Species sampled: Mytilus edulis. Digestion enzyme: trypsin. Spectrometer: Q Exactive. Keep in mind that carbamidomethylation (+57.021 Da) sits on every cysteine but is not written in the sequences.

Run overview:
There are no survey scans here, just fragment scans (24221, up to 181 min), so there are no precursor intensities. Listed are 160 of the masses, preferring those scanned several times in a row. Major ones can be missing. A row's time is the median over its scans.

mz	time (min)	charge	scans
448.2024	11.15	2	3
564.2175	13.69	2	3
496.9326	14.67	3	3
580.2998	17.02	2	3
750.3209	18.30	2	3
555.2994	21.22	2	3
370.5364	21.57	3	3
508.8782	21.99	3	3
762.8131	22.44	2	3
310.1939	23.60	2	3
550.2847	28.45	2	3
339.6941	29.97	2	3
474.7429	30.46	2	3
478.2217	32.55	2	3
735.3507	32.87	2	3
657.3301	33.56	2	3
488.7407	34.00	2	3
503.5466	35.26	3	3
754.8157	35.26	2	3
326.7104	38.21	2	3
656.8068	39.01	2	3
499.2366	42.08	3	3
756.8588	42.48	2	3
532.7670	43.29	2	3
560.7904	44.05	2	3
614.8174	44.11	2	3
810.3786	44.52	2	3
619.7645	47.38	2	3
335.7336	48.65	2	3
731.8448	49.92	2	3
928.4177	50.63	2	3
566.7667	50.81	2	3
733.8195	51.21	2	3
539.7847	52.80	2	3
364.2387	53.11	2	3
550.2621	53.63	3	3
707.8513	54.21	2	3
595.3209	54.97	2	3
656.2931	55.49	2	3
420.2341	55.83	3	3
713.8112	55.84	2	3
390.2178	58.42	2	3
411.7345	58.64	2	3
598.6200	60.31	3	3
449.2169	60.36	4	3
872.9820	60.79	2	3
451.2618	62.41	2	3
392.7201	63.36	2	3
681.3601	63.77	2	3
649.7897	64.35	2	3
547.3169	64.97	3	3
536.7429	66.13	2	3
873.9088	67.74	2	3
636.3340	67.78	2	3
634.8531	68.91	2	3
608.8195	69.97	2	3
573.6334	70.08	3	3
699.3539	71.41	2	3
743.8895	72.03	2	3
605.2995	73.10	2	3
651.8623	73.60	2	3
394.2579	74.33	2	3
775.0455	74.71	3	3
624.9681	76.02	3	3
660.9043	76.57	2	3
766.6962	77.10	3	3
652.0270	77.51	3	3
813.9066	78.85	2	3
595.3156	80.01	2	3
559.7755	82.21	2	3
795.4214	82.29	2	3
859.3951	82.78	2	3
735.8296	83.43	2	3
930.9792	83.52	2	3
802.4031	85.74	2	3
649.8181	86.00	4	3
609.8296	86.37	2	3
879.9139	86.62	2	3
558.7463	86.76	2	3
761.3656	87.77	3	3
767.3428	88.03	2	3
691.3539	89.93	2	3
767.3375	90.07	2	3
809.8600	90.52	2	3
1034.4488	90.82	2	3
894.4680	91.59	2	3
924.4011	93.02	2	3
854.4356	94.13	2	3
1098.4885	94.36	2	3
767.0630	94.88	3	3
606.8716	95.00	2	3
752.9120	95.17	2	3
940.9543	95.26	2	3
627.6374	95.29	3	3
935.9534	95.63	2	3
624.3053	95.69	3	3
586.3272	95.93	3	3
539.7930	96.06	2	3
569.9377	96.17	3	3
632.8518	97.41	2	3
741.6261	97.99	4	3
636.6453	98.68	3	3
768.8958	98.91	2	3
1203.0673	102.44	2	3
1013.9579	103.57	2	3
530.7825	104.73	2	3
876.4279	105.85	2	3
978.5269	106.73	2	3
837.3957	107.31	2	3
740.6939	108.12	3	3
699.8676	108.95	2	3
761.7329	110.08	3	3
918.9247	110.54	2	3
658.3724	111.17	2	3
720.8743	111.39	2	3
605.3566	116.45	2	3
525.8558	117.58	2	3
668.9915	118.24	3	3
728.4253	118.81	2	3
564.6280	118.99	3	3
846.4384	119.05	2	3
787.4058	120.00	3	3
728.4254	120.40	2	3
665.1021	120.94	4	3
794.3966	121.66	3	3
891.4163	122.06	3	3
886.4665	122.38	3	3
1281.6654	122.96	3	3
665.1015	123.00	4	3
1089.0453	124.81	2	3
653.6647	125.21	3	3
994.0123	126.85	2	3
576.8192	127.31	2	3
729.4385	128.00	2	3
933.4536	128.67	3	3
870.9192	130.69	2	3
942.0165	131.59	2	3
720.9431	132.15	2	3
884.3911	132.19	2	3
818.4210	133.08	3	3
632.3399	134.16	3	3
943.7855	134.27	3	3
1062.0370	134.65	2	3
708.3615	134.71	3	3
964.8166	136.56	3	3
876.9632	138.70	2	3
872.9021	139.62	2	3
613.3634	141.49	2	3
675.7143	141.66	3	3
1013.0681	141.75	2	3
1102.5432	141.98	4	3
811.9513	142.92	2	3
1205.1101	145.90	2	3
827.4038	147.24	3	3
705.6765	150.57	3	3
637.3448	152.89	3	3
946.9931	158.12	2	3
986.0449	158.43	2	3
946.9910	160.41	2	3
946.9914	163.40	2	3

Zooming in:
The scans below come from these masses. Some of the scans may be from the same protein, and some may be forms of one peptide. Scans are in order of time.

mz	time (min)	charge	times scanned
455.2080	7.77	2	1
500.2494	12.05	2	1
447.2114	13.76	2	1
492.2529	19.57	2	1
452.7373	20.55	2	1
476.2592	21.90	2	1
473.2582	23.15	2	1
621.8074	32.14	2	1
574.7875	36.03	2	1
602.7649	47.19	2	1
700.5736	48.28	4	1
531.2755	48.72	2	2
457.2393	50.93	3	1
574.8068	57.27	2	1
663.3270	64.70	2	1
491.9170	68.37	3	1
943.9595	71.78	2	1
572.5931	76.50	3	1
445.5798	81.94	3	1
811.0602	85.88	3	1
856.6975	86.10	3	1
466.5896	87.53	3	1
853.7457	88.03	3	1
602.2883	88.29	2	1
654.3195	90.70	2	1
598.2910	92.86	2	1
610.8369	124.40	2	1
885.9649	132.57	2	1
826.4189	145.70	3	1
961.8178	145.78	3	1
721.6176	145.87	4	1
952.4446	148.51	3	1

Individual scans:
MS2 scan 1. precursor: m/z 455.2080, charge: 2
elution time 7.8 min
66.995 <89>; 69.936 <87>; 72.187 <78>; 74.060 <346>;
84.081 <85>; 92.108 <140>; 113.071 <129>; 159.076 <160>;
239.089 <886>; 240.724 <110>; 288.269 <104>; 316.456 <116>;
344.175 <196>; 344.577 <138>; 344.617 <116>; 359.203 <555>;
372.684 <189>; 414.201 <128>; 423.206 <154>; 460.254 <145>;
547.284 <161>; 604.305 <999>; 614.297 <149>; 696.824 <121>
Candidate: TGM[Oxidation]GSTPSR, probability 99%
Protein: Metalloendopeptidase (MEDL_22844, A0A8S3RQS8)
Matched peaks: 604.305 y6; 359.203 y3; 74.060 a1; 547.284 y5; 159.076 b2; 423.206 precursor-CH4SO++; 460.254 y4

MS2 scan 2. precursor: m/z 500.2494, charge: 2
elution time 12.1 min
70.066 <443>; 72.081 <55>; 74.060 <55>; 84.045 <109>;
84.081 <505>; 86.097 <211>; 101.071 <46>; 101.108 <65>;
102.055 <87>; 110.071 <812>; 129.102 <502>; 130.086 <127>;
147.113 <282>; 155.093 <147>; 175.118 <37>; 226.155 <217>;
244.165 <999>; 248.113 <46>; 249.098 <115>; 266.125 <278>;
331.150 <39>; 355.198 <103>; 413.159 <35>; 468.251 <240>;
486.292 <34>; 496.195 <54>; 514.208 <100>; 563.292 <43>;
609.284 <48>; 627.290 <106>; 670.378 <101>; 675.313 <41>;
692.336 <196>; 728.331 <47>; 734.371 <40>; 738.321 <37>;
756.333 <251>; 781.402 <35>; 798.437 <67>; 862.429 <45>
Candidate: HQM[Oxidation]TLEPK, probability 99%
Protein: Metalloendopeptidase (MEDL_22844, A0A8S3RQS8)
Matched peaks: 244.165 y2; 110.071 immonium H; 84.081 immonium K-NH3; 129.102 y1-H2O; 70.066 immonium P; 147.113 y1; 266.125 b2; 756.333 b6; 468.251 precursor-CH4SO++; 226.155 y2-H2O; 86.097 immonium L/I; 692.336 b6-CH4SO; 130.086 y1-NH3; 249.098 b2-NH3; 84.045 immonium E-H2O; 627.290 b5; 355.198 y3-H2O; 670.378 y6-CH4SO; 514.208 b4; 102.055 immonium E; 798.437 y7-CH4SO; 101.108 immonium K; 74.060 immonium T; 496.195 b4-H2O; 609.284 b5-H2O; 248.113 b2-H2O; 101.071 immonium Q; 862.429 y7; 563.292 b5-CH4SO; 734.371 y6; 738.321 b6-H2O; 413.159 b3; 486.292 y4

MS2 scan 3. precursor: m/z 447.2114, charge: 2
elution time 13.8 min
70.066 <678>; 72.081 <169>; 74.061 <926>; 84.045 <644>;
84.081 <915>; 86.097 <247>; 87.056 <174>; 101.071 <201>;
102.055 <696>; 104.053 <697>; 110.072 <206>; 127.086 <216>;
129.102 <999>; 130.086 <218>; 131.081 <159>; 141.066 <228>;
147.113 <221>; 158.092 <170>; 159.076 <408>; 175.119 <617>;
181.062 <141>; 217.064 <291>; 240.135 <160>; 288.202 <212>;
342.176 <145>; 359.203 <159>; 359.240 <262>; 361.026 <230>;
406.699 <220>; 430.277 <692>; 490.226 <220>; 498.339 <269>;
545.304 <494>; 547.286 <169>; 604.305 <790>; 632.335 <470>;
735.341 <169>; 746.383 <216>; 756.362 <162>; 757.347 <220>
Compared with scan 1, this peptide measures about 15.99 Da lighter. Recurring here: that scan's b2, y3, y5 and y6.
Candidate: TGMGSTPSR, probability 95%
Protein: Metalloendopeptidase (MEDL_22844, A0A8S3RQS8)
Matched peaks: 74.061 a1; 604.305 y6; 104.053 immonium M; 70.066 immonium P; 175.119 y1; 159.076 b2; 141.066 b2-H2O; 158.092 y1-NH3; 547.286 y5; 735.341 y7; 131.081 a2; 359.203 y3; 342.176 y3-NH3

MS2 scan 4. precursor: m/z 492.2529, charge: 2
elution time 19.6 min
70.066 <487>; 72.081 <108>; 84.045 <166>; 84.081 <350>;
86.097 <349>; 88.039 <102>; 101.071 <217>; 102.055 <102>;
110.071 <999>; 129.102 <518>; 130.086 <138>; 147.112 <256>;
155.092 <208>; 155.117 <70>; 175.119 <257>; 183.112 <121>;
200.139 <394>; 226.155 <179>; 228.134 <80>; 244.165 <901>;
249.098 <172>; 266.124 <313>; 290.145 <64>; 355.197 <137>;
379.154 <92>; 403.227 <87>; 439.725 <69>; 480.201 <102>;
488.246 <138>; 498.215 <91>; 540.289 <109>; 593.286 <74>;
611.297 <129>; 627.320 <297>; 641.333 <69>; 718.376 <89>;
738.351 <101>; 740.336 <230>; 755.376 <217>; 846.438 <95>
Against scan 2, the neutral mass is about 15.99 Da lighter. The peaks in common include scan 2's b2, y1 and y2. Moved by the same mass: that scan's b4 to 498.215, b5 to 611.297, b6 to 740.336, y6 to 718.376, y7 to 846.438.
Candidate: HQMTLEPK, probability 99%
Protein: Metalloendopeptidase (MEDL_22844, A0A8S3RQS8)
Matched peaks: 110.071 immonium H; 244.165 y2; 129.102 y1-H2O; 70.066 immonium P; 84.081 immonium K-NH3; 86.097 immonium L/I; 266.124 b2; 147.112 y1; 740.336 b6; 101.071 immonium Q; 226.155 y2-H2O; 249.098 b2-NH3; 84.045 immonium E-H2O; 130.086 y1-NH3; 355.197 y3-H2O; 611.297 b5; 102.055 immonium E; 480.201 b4-H2O; 846.438 y7; 379.154 b3-H2O; 498.215 b4; 718.376 y6; 593.286 b5-H2O

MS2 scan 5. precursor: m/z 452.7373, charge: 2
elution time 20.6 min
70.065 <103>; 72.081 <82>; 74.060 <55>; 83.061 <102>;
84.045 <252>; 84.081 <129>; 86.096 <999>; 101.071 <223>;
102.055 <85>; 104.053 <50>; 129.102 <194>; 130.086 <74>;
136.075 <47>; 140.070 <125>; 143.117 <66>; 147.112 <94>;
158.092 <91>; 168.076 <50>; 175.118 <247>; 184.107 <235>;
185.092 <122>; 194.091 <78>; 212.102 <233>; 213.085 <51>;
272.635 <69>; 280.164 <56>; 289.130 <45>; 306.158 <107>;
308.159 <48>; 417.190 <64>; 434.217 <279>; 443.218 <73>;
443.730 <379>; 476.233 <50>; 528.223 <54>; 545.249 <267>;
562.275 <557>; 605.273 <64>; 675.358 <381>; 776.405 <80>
Candidate: QTIQQMR, probability 99%
Protein: Glycogen [starch] synthase (MEDL_19582, A0A8S3RBC4)
Matched peaks: 86.096 immonium L/I; 562.275 y4; 675.358 y5; 443.730 precursor-H2O++; 434.217 y3; 545.249 y4-NH3; 84.045 immonium Q-NH3; 175.118 y1; 212.102 b2-H2O; 101.071 a1; 306.158 y2; 158.092 y1-NH3; 776.405 y6; 417.190 y3-NH3; 74.060 immonium T; 213.085 b2-NH3; 104.053 immonium M; 289.130 y2-NH3

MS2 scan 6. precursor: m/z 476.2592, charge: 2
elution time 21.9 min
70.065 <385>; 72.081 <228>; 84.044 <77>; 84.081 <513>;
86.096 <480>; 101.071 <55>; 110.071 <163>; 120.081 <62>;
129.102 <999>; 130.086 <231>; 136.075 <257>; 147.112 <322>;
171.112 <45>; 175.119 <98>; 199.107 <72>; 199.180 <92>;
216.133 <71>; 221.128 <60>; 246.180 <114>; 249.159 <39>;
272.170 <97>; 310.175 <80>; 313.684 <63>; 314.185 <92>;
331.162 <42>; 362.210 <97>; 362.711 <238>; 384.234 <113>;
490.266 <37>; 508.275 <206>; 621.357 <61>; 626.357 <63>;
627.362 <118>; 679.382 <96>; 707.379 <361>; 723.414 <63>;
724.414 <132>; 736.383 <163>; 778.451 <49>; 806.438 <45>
Candidate: SKDLPTYK, probability 90%
Protein: 1-phosphatidylinositol-5-phosphate 4-kinase (MEDL_59302, A0A8S3UTM7)
Matched peaks: 129.102 y1-H2O; 84.081 immonium K-NH3; 86.096 immonium L/I; 70.065 immonium P; 147.112 y1; 136.075 immonium Y; 130.086 y1-NH3; 508.275 y4; 736.383 y6; 310.175 y2; 199.107 b2-NH3; 216.133 b2; 621.357 y5; 331.162 b3; 490.266 y4-H2O

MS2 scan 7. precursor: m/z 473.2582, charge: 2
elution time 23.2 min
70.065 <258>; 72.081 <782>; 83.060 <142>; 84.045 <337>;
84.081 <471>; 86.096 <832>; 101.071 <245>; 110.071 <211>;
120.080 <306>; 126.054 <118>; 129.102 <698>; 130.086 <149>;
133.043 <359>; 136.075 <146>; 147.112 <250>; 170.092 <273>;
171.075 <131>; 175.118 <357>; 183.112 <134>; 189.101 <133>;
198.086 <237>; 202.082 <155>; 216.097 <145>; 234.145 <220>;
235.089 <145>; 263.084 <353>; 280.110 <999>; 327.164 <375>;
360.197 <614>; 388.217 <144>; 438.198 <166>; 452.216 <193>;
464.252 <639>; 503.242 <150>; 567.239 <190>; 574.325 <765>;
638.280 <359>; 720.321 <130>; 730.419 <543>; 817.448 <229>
Candidate: QSGVTIGQR, probability 99%
Protein: Metalloendopeptidase (MEDL_22844, A0A8S3RQS8)
Matched peaks: 86.096 immonium L/I; 72.081 immonium V; 574.325 y5; 464.252 precursor-H2O++; 360.197 y3; 730.419 y7; 175.118 y1; 84.045 immonium Q-NH3; 101.071 a1; 198.086 b2-H2O; 817.448 y8; 216.097 b2

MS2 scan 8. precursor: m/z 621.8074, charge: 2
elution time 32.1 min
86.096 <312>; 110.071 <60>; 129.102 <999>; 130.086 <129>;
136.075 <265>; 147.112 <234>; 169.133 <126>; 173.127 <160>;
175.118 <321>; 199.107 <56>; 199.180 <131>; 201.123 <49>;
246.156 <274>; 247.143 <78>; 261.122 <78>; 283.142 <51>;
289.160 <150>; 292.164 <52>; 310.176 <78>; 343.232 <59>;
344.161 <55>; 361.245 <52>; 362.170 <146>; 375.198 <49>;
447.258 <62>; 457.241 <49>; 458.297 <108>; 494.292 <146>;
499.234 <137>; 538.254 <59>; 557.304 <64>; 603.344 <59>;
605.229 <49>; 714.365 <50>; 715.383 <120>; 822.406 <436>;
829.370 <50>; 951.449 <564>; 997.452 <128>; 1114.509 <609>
Candidate: KYEGNLYEAR, probability 99%
Protein: MYH9s (MEDL_12485, A0A8S3QQ76)
Matched peaks: 1114.509 y9; 951.449 y8; 822.406 y7; 175.118 y1; 86.096 immonium L/I; 246.156 y2; 136.075 immonium Y; 499.234 b8++; 997.452 b8; 538.254 y4; 292.164 b2; 375.198 y3

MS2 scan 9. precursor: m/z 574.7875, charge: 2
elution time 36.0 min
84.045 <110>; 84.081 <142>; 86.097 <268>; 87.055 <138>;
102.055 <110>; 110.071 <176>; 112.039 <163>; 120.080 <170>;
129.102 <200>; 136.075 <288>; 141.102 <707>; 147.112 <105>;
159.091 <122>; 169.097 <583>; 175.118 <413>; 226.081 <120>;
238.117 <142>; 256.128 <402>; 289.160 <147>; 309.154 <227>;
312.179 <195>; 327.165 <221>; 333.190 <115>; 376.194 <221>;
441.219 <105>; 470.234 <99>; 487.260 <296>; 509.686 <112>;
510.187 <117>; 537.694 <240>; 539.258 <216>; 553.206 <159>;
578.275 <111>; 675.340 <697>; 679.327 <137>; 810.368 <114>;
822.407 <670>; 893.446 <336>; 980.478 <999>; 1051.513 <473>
Candidate: PASAFTSPAGSR, probability 99%
Protein: Glycogen [starch] synthase (MEDL_19582, A0A8S3RBC4)
Matched peaks: 980.478 y10; 141.102 a2; 675.340 y7; 822.407 y8; 169.097 b2; 1051.513 y11; 175.118 y1; 256.128 b3; 893.446 y9; 487.260 y5; 309.154 b4-H2O; 327.165 b4; 120.080 immonium F; 238.117 b3-H2O; 470.234 y5-NH3

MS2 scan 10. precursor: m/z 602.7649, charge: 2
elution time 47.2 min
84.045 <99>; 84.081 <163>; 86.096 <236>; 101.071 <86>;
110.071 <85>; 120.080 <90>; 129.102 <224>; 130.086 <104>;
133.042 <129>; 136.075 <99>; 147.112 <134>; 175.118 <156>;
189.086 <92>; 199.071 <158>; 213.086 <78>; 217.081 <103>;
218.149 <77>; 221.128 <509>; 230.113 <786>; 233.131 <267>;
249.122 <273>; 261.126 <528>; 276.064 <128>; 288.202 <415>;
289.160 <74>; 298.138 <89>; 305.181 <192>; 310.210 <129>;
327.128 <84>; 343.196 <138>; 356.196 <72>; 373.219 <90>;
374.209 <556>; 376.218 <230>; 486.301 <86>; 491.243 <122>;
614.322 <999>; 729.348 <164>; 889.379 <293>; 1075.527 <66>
Candidate: ESVCDPNDLR, probability 99%
Protein: Neuronal membrane glycoprotein M6-b (MEDL_50604, A0A8S3TYU8)
Matched peaks: 614.322 y5; 288.202 y2; 889.379 y7; 86.096 immonium L/I; 729.348 y6; 199.071 b2-H2O; 175.118 y1; 133.042 immonium C(cam); 217.081 b2; 84.045 immonium E-H2O; 189.086 a2; 298.138 b3-H2O; 327.128 DPN internal

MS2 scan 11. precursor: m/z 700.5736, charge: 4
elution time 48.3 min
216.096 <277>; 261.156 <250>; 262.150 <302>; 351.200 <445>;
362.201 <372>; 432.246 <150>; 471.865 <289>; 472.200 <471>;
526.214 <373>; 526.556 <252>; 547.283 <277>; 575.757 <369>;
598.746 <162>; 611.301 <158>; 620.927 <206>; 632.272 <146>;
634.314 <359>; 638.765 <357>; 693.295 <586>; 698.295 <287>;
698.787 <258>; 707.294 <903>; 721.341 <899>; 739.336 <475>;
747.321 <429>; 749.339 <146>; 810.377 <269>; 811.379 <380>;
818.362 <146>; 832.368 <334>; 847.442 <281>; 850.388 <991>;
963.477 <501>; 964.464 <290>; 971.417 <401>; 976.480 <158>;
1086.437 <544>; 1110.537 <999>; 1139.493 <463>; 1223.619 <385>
Candidate: NTGPHADHSGTSGGHYLFLESSGQTNK, probability 99%
Protein: Metalloendopeptidase (MEDL_22844, A0A8S3RQS8)
Matched peaks: 1110.537 y10; 850.388 y8; 707.294 b15++; 721.341 y7; 693.295 b7; 963.477 y9; 472.200 b15+++ 13C; 1223.619 y11; 526.214 b16+++; 362.201 y3; 634.314 y6; 638.765 b14++; 832.368 y8-H2O; 471.865 b15+++; 698.295 b15-H2O++; 547.283 y5; 216.096 b2; 810.377 y15-H2O++; 698.787 b15-NH3++; 261.156 y2

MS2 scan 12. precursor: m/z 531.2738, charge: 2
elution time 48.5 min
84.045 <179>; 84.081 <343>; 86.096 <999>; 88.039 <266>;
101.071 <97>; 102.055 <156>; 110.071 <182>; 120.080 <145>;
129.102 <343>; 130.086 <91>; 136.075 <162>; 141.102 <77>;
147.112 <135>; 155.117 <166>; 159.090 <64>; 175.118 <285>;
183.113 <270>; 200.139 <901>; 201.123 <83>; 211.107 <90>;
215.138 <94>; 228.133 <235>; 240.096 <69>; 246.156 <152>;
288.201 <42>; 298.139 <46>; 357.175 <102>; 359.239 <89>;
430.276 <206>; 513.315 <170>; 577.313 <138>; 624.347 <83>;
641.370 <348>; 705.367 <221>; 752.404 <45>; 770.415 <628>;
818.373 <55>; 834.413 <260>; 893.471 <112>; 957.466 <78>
Candidate: NLEQM[Oxidation]ALAR, probability 99%
Protein: Endonuclease (MEDL_34377, A0A8S3SQ46)
Matched peaks: 86.096 immonium L/I; 200.139 a2; 770.415 y7-CH4SO; 641.370 y6-CH4SO; 175.118 y1; 834.413 y7; 228.133 b2; 705.367 y6; 430.276 y4; 84.045 immonium E-H2O; 513.315 y5-CH4SO; 102.055 immonium E; 246.156 y2; 577.313 y5; 357.175 b3; 101.071 immonium Q; 211.107 b2-NH3; 359.239 y3

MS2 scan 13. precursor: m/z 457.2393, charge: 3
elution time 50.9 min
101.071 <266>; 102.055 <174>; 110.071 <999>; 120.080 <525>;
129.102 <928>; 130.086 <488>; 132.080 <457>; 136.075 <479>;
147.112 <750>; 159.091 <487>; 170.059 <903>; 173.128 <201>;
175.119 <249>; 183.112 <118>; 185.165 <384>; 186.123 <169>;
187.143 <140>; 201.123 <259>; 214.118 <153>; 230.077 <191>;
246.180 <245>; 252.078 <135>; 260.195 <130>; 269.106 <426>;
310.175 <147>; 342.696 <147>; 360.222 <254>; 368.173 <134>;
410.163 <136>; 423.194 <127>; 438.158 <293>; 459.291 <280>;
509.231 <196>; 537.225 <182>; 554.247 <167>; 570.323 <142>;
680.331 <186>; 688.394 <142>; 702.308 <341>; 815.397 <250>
Candidate: WMHVQTQVNVK, probability 99%
Protein: Metalloendopeptidase (MEDL_22844, A0A8S3RQS8)
Matched peaks: 110.071 immonium H; 129.102 y1-H2O; 147.112 y1; 130.086 y1-NH3; 159.091 immonium W; 459.291 y4; 101.071 immonium Q; 360.222 y3; 246.180 y2; 554.247 b4; 570.323 y5-NH3; 688.394 y6; 368.173 MHV internal

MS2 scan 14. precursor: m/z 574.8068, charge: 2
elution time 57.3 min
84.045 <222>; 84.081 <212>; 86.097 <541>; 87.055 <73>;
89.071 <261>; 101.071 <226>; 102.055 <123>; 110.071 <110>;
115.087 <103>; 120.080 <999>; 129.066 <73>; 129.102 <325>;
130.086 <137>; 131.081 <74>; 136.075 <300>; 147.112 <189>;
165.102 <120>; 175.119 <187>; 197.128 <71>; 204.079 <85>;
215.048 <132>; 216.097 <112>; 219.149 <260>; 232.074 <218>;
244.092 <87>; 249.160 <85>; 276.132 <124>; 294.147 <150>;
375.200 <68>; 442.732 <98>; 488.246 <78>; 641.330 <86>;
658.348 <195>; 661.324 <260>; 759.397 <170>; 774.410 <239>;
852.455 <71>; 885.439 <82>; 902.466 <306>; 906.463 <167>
Candidate: FVQLSNEGVR, probability 90%
Protein: a variant or close relative of Angiotensin-converting enzyme (MEDL_47279, A0A8S3TLU2)
Matched peaks: 120.080 immonium F; 86.097 immonium L/I; 902.466 y8; 219.149 a2; 661.324 y6; 774.410 y7; 101.071 immonium Q; 84.045 immonium E-H2O; 175.119 y1; 102.055 immonium E; 216.097 NE-CO internal; 442.732 y8-H2O++; 244.092 NE internal; 885.439 y8-NH3; 87.055 immonium N; 375.200 b3

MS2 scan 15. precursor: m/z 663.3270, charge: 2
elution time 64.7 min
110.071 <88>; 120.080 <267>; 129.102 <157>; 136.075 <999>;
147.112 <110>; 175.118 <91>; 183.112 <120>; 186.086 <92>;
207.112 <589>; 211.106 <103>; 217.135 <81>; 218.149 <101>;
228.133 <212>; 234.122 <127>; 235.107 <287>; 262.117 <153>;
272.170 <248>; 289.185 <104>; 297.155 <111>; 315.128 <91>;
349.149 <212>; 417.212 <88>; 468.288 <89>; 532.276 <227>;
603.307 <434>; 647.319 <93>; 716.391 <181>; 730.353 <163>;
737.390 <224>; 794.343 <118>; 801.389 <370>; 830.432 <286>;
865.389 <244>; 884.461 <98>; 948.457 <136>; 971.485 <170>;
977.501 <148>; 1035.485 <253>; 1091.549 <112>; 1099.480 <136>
Candidate: YANFNIANEAAK, probability 99%
Protein: Fibrinogen C-terminal domain-containing protein (MEDL_52895, A0A8S3UEG2)
Matched peaks: 136.075 immonium Y; 207.112 a2; 603.307 y6; 235.107 b2; 830.432 y8; 120.080 immonium F; 532.276 y5; 349.149 b3; 228.133 NI internal; 716.391 y7; 129.102 y1-H2O; 262.117 NF internal; 977.501 y9; 234.122 NF-CO internal; 1091.549 y10; 147.112 y1; 289.185 y3; 218.149 y2; 186.086 AN internal; 315.128 ANE internal

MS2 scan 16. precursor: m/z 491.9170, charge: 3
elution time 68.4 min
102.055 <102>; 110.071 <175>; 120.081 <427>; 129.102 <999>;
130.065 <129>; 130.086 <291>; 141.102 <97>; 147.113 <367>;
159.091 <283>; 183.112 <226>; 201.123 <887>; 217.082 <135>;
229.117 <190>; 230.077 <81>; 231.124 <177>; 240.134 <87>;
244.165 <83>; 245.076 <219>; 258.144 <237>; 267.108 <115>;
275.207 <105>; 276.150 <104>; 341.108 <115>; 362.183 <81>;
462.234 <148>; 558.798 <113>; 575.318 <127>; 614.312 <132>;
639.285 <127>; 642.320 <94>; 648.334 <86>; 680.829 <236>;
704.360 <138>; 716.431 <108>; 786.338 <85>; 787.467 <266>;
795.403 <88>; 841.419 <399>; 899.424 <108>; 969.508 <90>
Candidate: LDEFKHELWEK, probability 99%
Protein: Glycogen [starch] synthase (MEDL_19582, A0A8S3RBC4)
Matched peaks: 129.102 y1-H2O; 201.123 a2; 120.081 immonium F; 841.419 y6; 147.113 y1; 130.086 y1-NH3; 159.091 immonium W; 258.144 y2-H2O; 680.829 y10++; 245.076 DE internal; 229.117 b2; 110.071 immonium H; 462.234 y3; 704.360 y5; 217.082 DE-CO internal; 614.312 y9-H2O++; 575.318 y4; 267.108 HE internal; 558.798 y8++; 899.424 b7; 102.055 immonium E; 969.508 y7

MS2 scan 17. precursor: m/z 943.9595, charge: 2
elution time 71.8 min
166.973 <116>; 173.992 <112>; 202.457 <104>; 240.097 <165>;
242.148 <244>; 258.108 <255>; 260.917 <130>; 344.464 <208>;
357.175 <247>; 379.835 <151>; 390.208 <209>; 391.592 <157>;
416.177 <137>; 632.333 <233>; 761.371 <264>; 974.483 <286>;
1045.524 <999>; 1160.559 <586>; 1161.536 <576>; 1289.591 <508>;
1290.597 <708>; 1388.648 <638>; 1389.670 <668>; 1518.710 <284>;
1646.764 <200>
Candidate: LQQEVEDANVELESQR, probability 99%
Protein: MYH9s (MEDL_12485, A0A8S3QQ76)
Matched peaks: 1045.524 y9; 1290.597 y11 13C; 1388.648 y12; 1160.559 y10; 1289.591 y11; 974.483 y8; 761.371 y6; 258.108 QE internal; 357.175 QEV internal; 242.148 b2; 632.333 y5; 390.208 y3; 240.097 QE-H2O internal

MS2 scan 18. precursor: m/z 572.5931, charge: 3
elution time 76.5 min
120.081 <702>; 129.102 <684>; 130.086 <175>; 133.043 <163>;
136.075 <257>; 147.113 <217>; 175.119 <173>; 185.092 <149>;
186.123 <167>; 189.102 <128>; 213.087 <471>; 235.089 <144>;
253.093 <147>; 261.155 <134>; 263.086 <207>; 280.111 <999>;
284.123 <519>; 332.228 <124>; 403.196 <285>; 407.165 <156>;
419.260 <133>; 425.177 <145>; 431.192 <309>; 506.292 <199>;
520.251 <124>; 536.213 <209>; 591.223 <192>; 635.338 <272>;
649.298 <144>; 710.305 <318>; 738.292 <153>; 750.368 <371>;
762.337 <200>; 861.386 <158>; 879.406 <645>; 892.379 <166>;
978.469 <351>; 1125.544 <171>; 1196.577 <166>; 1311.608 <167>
Candidate: CFPDAFVEDESSGKK, probability 99%
Protein: Glycogen [starch] synthase (MEDL_19582, A0A8S3RBC4)
Matched peaks: 280.111 a2; 120.081 immonium F; 129.102 y1-H2O; 879.406 y8; 284.123 PDA internal; 213.087 PD internal; 750.368 y7; 978.469 y9; 431.192 FPDA internal; 635.338 y6; 147.113 y1; 506.292 y5; 591.223 b5; 130.086 y1-NH3; 1125.544 y10; 186.123 GK internal; 1311.608 y12; 1196.577 y11; 133.043 a1; 861.386 y8-H2O; 738.292 b6; 185.092 PD-CO internal; 419.260 y4; 332.228 y3

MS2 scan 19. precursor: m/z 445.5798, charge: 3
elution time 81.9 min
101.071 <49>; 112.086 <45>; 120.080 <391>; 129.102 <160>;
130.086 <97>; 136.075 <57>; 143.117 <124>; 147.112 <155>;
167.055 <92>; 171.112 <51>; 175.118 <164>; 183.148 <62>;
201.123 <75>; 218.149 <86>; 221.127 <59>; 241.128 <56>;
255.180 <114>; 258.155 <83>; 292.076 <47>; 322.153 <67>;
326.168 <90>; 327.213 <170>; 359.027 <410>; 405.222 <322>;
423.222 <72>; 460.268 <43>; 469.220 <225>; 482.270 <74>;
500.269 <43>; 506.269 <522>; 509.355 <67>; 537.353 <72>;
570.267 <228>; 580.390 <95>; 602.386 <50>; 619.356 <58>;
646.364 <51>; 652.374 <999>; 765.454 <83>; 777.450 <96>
Candidate: GLRPLDITFM[Oxidation]R, probability 99%
Protein: SEPT2 (MEDL_3135, A0A8S3PX86)
Matched peaks: 652.374 b6; 506.269 y4-CH4SO; 120.080 immonium F; 405.222 y3-CH4SO; 570.267 y4; 469.220 y3; 327.213 b3; 175.118 y1; 143.117 a2; 326.168 PLD internal; 258.155 y2-CH4SO; 765.454 b7; 482.270 RPLD internal; 537.353 b5; 322.153 y2; 509.355 a5; 619.356 y5-CH4SO; 171.112 b2; 112.086 immonium R-NH3

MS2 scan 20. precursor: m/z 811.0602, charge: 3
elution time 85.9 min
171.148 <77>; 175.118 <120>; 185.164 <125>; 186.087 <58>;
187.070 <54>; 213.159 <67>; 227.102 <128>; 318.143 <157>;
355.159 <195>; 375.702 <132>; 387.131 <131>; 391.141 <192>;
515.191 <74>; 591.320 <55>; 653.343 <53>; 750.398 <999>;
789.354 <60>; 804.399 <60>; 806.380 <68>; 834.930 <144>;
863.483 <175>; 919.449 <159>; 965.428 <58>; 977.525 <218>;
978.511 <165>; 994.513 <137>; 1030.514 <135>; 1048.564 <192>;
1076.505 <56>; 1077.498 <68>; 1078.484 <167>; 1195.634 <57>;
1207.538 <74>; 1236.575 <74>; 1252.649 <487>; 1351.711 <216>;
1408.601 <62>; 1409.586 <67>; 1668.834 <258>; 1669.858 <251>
Candidate: FTCPEQPGYVGFANLPNQVHR, probability 99%
Protein: SEPT2 (MEDL_3135, A0A8S3PX86)
Matched peaks: 750.398 y6; 1252.649 y11; 1668.834 y15; 977.525 y8; 1351.711 y12; 355.159 PEQ internal; 391.141 b3-H2O; 1048.564 y9; 863.483 y7; 318.143 PGY internal; 834.930 y15++; 375.702 y6++; 387.131 CPE internal; 227.102 PE internal; 175.118 y1; 515.191 CPEQ internal; 186.087 AN internal; 1195.634 y10; 653.343 y5

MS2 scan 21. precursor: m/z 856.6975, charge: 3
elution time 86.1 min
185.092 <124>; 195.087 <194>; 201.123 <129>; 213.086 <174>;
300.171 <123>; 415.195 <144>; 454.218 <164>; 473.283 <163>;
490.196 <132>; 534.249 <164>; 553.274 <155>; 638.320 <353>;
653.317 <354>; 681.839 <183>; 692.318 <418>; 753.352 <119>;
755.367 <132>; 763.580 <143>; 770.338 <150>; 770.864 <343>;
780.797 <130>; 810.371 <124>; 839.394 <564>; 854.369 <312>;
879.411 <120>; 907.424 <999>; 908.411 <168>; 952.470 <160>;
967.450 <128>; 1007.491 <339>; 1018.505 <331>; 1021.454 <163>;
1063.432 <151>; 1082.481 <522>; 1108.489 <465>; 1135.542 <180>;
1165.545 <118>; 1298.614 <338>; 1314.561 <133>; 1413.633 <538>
Candidate: YSKEDDLDDM[Oxidation]EKDLGDEYGWK at M+1, probability 60% or something else, probability 40%
Protein: Transmembrane 9 superfamily member (MEDL_48624, A0A8S3TRA1), if the peptide is right
Matched peaks: 1082.481 y9; 854.369 y7; 553.274 y4; 1063.432 b9-H2O; 967.450 y8

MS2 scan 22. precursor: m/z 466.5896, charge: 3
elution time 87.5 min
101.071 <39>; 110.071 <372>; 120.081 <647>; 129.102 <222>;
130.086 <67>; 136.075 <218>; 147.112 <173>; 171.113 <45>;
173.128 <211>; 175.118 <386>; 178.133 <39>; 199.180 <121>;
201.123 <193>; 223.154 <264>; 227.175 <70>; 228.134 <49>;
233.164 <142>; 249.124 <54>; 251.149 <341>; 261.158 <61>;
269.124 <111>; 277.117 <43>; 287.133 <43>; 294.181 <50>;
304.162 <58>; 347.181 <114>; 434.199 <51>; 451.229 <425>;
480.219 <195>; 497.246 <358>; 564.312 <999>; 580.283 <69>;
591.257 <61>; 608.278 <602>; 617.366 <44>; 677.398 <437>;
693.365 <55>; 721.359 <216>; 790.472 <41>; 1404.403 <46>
Candidate: HINDQLILFER, probability 99%
Protein: glutamate carboxypeptidase II (MEDL_49716, A0A8S3TTS9)
Matched peaks: 564.312 y4; 120.081 immonium F; 608.278 b5; 677.398 y5; 451.229 y3; 175.118 y1; 110.071 immonium H; 251.149 b2; 223.154 a2; 721.359 b6; 480.219 b4; 233.164 LF-CO internal; 199.180 LI-CO internal; 347.181 b3-H2O; 227.175 LI internal; 580.283 a5; 261.158 LF internal; 591.257 b5-NH3; 304.162 y2; 693.365 a6; 249.124 FE-CO internal; 434.199 y3-NH3; 228.134 IN internal; 287.133 y2-NH3; 277.117 FE internal; 790.472 y6; 101.071 immonium Q

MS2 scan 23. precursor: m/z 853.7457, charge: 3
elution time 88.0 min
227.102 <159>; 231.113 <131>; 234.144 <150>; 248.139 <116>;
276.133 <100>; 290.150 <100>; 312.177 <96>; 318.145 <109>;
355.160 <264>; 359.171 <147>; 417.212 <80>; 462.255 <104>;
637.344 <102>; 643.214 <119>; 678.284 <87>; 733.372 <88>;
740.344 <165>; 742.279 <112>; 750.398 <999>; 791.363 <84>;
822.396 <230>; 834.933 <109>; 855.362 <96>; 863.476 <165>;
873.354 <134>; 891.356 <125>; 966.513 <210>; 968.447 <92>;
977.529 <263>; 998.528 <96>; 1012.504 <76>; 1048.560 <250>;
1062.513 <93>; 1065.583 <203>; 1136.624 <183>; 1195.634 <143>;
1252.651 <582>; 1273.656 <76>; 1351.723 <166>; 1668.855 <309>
Relative to scan 20, the neutral mass is about 128.06 Da heavier. The peaks in common include that scan's y7, y8, y9, y10, y11, y12, y15 and y15++.
Candidate: QFTCPEQPGYVGFANLPNQVHR, probability 90%
Protein: SEPT2 (MEDL_3135, A0A8S3PX86)
Matched peaks: 750.398 y6; 1252.651 y11; 1668.855 y15; 355.160 PEQ internal; 977.529 y8; 1048.560 y9; 1351.723 y12; 863.476 y7; 227.102 PE internal; 359.171 b3-H2O; 1195.634 y10; 873.354 b7-H2O; 891.356 b7; 248.139 a2; 318.145 PGY internal; 834.933 y15++; 276.133 b2; 312.177 y2; 733.372 y6-NH3; 417.212 PGYV internal

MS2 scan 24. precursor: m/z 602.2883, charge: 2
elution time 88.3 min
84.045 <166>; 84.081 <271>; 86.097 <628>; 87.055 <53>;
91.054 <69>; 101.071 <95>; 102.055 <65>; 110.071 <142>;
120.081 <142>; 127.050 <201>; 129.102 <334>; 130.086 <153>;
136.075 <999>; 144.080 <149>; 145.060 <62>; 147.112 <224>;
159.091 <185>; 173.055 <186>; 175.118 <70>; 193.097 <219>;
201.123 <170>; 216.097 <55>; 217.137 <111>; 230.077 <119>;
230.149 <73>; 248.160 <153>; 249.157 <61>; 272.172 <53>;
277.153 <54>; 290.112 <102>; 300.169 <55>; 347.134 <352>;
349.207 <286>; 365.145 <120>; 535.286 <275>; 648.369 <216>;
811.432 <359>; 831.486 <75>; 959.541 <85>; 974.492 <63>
Candidate: GDGYYLWTTK, probability 99%
Protein: Transmembrane 9 superfamily member (MEDL_48624, A0A8S3TRA1)
Matched peaks: 136.075 immonium Y; 86.097 immonium L/I; 811.432 y6; 129.102 y1-H2O; 349.207 y3; 535.286 y4; 84.081 immonium K-NH3; 147.112 y1; 648.369 y5; 173.055 b2; 159.091 immonium W; 130.086 y1-NH3; 248.160 y2; 230.077 b3; 230.149 y2-H2O; 974.492 y7; 145.060 a2; 249.157 YL-CO internal; 300.169 LW internal; 277.153 YL internal

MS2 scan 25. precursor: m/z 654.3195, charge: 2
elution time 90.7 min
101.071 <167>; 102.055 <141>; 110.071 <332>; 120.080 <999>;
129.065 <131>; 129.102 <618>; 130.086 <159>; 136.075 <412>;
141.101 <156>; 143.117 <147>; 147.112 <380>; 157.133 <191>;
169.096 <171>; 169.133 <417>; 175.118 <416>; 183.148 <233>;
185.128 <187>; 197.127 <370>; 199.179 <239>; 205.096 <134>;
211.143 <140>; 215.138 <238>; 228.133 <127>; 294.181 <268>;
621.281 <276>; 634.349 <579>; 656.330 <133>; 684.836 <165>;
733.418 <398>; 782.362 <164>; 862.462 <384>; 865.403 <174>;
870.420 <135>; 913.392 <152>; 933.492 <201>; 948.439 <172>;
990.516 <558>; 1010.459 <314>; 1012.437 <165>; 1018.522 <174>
Candidate: VPVM[Oxidation]LMPDDFK, probability 98%
Protein: 1-phosphatidylinositol-5-phosphate 4-kinase (MEDL_59302, A0A8S3UTM7)
Matched peaks: 120.080 immonium F; 129.102 y1-H2O; 169.133 a2; 147.112 y1; 197.127 b2; 621.281 y5; 294.181 y2; 865.403 y7; 948.439 y8-CH4SO; 1012.437 y8; 130.086 y1-NH3

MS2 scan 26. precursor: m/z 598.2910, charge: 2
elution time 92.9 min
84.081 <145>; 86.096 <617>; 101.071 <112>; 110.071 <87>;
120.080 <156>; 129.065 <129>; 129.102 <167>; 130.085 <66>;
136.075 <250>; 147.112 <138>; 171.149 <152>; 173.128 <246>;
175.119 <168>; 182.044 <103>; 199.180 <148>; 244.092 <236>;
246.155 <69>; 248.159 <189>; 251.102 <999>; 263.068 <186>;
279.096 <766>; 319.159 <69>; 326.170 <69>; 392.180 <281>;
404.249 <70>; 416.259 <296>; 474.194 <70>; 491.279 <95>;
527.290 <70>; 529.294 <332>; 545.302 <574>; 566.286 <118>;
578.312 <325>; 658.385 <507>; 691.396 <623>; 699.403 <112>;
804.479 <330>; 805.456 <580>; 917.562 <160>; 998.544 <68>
Candidate: GADM[Oxidation]FIEGLAR, probability 99%
Protein: Glycogen [starch] synthase (MEDL_19582, A0A8S3RBC4)
Matched peaks: 86.096 immonium L/I; 805.456 y7; 545.302 y5; 658.385 y6; 416.259 y4; 244.092 b3; 175.119 y1; 120.080 immonium F; 129.065 b2; 101.071 a2; 527.290 y5-H2O; 474.194 b5-CH4SO; 246.155 y2
Likely co-fragmented peptide: DYLILSSGVTK (2+), giving 147.112 y1; 248.159 y2; 279.096 b2; 392.180 b3; 404.249 y4; 491.279 y5; 578.312 y6; 691.396 y7; 804.479 y8; 917.562 y9

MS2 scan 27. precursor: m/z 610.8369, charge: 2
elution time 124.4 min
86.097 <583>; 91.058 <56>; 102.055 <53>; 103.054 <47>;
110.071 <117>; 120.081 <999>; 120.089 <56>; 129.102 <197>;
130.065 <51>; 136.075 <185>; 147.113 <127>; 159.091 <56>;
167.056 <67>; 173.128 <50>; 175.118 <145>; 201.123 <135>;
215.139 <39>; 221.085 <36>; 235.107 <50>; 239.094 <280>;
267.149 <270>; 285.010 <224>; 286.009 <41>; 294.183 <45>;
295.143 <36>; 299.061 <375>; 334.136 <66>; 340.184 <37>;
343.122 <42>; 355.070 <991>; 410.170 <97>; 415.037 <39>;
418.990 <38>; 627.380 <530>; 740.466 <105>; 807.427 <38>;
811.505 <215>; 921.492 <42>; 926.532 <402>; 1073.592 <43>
Candidate: FFDALPEIIR, probability 99%
Protein: CMPK2 (MEDL_12534, A0A8S3QXQ1)
Matched peaks: 120.081 immonium F; 86.097 immonium L/I; 627.380 y5; 926.532 y8; 267.149 a2; 811.505 y7; 175.118 y1; 740.466 y6; 410.170 b3; 334.136 FDA internal; 102.055 immonium E; 1073.592 y9; 340.184 LPE internal; 295.143 b2

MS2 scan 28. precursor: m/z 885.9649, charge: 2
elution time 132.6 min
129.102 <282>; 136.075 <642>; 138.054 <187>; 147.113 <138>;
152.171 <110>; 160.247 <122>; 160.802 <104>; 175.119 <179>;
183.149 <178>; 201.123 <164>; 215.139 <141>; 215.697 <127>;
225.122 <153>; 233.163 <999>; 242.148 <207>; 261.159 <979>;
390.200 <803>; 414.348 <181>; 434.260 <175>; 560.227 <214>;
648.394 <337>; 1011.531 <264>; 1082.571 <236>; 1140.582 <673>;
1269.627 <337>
Candidate: FIEIQEAYETLSSIK, probability 99%
Protein: DnaJ homolog subfamily C member 22 (MEDL_12270, A0A8S3QR98)
Matched peaks: 233.163 a2; 261.159 b2; 390.200 b3; 1140.582 y10; 136.075 immonium Y; 648.394 y6; 129.102 y1-H2O; 1011.531 y9; 242.148 IQ internal; 434.260 y4; 201.123 LS internal; 215.139 TL internal; 147.113 y1

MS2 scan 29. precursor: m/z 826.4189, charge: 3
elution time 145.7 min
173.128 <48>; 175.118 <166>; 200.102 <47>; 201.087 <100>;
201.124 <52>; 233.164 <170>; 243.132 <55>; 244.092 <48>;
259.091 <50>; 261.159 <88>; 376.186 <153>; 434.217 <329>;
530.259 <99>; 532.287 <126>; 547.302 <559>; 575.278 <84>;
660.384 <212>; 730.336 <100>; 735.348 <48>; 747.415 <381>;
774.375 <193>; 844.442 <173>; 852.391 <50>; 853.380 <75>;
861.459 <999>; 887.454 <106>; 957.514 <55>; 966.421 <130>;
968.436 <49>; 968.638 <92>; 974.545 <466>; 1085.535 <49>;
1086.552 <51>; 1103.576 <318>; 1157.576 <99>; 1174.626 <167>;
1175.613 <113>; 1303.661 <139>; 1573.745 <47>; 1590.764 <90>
Candidate: IFDAGAAQLGTEEAEINSILCVR, probability 99%
Protein: Annexin (MEDL_29167, A0A8S3S307)
Matched peaks: 861.459 y7; 547.302 y4; 974.545 y8; 747.415 y6; 434.217 y3; 1103.576 y9; 660.384 y5; 774.375 b8; 233.164 a2; 1174.626 y10; 175.118 y1; 376.186 b3; 1303.661 y11; 887.454 b9; 201.087 EA internal; 1590.764 y14; 261.159 b2; 575.278 b6; 957.514 y8-NH3; 243.132 EI internal; 201.124 SI internal; 1086.552 y9-NH3; 259.091 EE internal; 173.128 SI-CO internal; 244.092 DAG internal; 200.102 AQ internal; 1573.745 y14-NH3

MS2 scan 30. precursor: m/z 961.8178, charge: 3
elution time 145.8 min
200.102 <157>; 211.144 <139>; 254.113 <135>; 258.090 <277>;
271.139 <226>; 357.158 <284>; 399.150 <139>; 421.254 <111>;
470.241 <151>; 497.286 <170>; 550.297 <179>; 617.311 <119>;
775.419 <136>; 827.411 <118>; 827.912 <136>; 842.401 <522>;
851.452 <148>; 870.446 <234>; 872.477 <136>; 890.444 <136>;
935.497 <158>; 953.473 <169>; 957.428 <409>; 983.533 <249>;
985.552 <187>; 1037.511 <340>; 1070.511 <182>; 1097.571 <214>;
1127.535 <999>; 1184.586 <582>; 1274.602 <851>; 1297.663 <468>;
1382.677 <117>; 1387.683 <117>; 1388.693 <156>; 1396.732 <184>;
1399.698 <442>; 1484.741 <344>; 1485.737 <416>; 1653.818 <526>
Candidate: VIFHPEFLNSTNPLFGLDYEEFVR, probability 99%
Protein: Glycogen [starch] synthase (MEDL_19582, A0A8S3RBC4)
Matched peaks: 1127.535 y9; 1274.602 y10; 842.401 y6; 1399.698 b12; 1485.737 y12 13C; 957.428 y7; 1484.741 y12; 983.533 b8; 870.446 b7; 1097.571 b9; 1070.511 y8; 550.297 y4; 497.286 b4; 1388.693 y11 13C; 211.144 PL internal; 1382.677 b12-NH3; 1387.683 y11; 421.254 y3

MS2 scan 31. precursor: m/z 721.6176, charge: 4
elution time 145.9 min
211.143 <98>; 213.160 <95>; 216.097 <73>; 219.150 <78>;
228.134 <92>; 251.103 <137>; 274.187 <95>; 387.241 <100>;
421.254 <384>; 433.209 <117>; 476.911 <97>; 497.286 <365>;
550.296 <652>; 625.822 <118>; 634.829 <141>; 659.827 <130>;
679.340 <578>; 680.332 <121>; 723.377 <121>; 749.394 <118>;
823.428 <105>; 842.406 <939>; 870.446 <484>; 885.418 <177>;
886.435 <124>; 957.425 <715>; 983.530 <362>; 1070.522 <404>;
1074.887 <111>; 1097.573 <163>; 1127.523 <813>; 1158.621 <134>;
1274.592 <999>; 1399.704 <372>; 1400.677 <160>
Same neutral mass as scan 30, at another charge and at about the same time. Recurring here: that scan's b12, y3, y4, y6, y7, y8, y9 and y10.
Candidate: VIFHPEFLNSTNPLFGLDYEEFVR, probability 99%
Protein: Glycogen [starch] synthase (MEDL_19582, A0A8S3RBC4)
Matched peaks: 1274.592 y10; 842.406 y6; 1127.523 y9; 957.425 y7; 550.296 y4; 679.340 y5; 870.446 b7; 1070.522 y8; 421.254 y3; 1399.704 b12; 497.286 b4; 983.530 b8; 885.418 y15-NH3++; 1097.573 b9; 634.829 b11-NH3++; 723.377 b6; 433.209 FGLD internal; 211.143 PL internal; 213.160 b2; 274.187 y2; 228.134 LN internal; 216.097 TN internal

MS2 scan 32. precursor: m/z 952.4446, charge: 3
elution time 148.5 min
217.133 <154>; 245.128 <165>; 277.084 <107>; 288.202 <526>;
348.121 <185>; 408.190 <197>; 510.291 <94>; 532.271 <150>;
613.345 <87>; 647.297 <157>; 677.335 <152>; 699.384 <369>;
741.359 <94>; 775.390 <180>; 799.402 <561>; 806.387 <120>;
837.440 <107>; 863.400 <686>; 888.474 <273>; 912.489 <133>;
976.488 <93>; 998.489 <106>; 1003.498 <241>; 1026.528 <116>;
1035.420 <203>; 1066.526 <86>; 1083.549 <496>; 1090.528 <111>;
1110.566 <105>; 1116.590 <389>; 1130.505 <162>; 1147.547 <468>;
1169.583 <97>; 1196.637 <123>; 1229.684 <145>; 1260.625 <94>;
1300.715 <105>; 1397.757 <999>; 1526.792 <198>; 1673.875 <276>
Candidate: unassigned

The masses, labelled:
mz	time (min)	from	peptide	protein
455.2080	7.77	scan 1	TGM[Oxidation]GSTPSR	Metalloendopeptidase (A0A8S3RQS8)
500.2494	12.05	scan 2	HQM[Oxidation]TLEPK	Metalloendopeptidase (A0A8S3RQS8)
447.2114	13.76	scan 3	TGMGSTPSR	Metalloendopeptidase (A0A8S3RQS8)
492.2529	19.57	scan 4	HQMTLEPK	Metalloendopeptidase (A0A8S3RQS8)
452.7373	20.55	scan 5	QTIQQMR	Glycogen [starch] synthase (A0A8S3RBC4)
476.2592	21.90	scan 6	SKDLPTYK	1-phosphatidylinositol-5-phosphate 4-kinase (A0A8S3UTM7)
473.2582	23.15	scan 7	QSGVTIGQR	Metalloendopeptidase (A0A8S3RQS8)
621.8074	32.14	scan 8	KYEGNLYEAR	MYH9s (A0A8S3QQ76)
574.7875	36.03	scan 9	PASAFTSPAGSR	Glycogen [starch] synthase (A0A8S3RBC4)
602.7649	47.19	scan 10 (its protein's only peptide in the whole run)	ESVCDPNDLR	Neuronal membrane glycoprotein M6-b (A0A8S3TYU8) (rests on one peptide)
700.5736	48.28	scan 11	NTGPHADHSGTSGGHYLFLESSGQTNK	Metalloendopeptidase (A0A8S3RQS8)
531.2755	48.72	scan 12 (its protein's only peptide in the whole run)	NLEQM[Oxidation]ALAR	Endonuclease (A0A8S3SQ46) (rests on one peptide)
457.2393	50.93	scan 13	WMHVQTQVNVK	Metalloendopeptidase (A0A8S3RQS8)
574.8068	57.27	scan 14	FVQLSNEGVR	a variant or close relative of Angiotensin-converting enzyme (A0A8S3TLU2)
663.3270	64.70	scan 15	YANFNIANEAAK	Fibrinogen C-terminal domain-containing protein (A0A8S3UEG2)
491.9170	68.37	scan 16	LDEFKHELWEK	Glycogen [starch] synthase (A0A8S3RBC4)
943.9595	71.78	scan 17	LQQEVEDANVELESQR	MYH9s (A0A8S3QQ76)
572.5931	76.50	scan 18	CFPDAFVEDESSGKK	Glycogen [starch] synthase (A0A8S3RBC4)
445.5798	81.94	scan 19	GLRPLDITFM[Oxidation]R	SEPT2 (A0A8S3PX86)
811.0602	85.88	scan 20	FTCPEQPGYVGFANLPNQVHR	SEPT2 (A0A8S3PX86)
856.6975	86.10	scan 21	YSKEDDLDDM[Oxidation]EKDLGDEYGWK at M+1 (uncertain)	Transmembrane 9 superfamily member (A0A8S3TRA1), if the peptide is right
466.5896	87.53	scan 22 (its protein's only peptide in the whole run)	HINDQLILFER	glutamate carboxypeptidase II (A0A8S3TTS9) (rests on one peptide)
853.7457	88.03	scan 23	QFTCPEQPGYVGFANLPNQVHR	SEPT2 (A0A8S3PX86)
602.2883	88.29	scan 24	GDGYYLWTTK	Transmembrane 9 superfamily member (A0A8S3TRA1)
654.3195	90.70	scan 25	VPVM[Oxidation]LMPDDFK	1-phosphatidylinositol-5-phosphate 4-kinase (A0A8S3UTM7)
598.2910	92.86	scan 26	GADM[Oxidation]FIEGLAR	Glycogen [starch] synthase (A0A8S3RBC4)
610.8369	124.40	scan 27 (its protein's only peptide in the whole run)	FFDALPEIIR	CMPK2 (A0A8S3QXQ1) (rests on one peptide)
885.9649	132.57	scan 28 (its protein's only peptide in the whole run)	FIEIQEAYETLSSIK	DnaJ homolog subfamily C member 22 (A0A8S3QR98) (rests on one peptide)
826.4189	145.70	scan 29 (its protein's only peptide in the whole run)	IFDAGAAQLGTEEAEINSILCVR	Annexin (A0A8S3S307) (rests on one peptide)
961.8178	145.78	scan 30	VIFHPEFLNSTNPLFGLDYEEFVR	Glycogen [starch] synthase (A0A8S3RBC4)
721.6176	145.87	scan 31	VIFHPEFLNSTNPLFGLDYEEFVR	Glycogen [starch] synthase (A0A8S3RBC4)
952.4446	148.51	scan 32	unknown	-

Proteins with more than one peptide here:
- Scans 1, 2, 3, 4, 7, 11 and 13: 5 peptides of Metalloendopeptidase (MEDL_22844, A0A8S3RQS8). These scans cover residues 451-467, 537-572 and 626-636 of its 672 residues.
- Scans 5, 9, 16, 18, 26, 30 and 31: 6 peptides of Glycogen [starch] synthase (MEDL_19582, A0A8S3RBC4). These scans cover residues 58-64, 95-105, 309-319, 446-469, 587-601 and 607-618 of its 652 residues.
- Scans 6 and 25: 2 peptides of 1-phosphatidylinositol-5-phosphate 4-kinase (MEDL_59302, A0A8S3UTM7). These scans cover residues 46-56 and 238-245 of its 424 residues.
- Scans 8 and 17: 2 peptides of MYH9s (MEDL_12485, A0A8S3QQ76). These scans cover residues 1203-1212 and 1439-1454 of its 1944 residues.
- Scans 19, 20 and 23: 3 peptides of SEPT2 (MEDL_3135, A0A8S3PX86). These scans cover residues 267-288 and 418-428 of its 684 residues.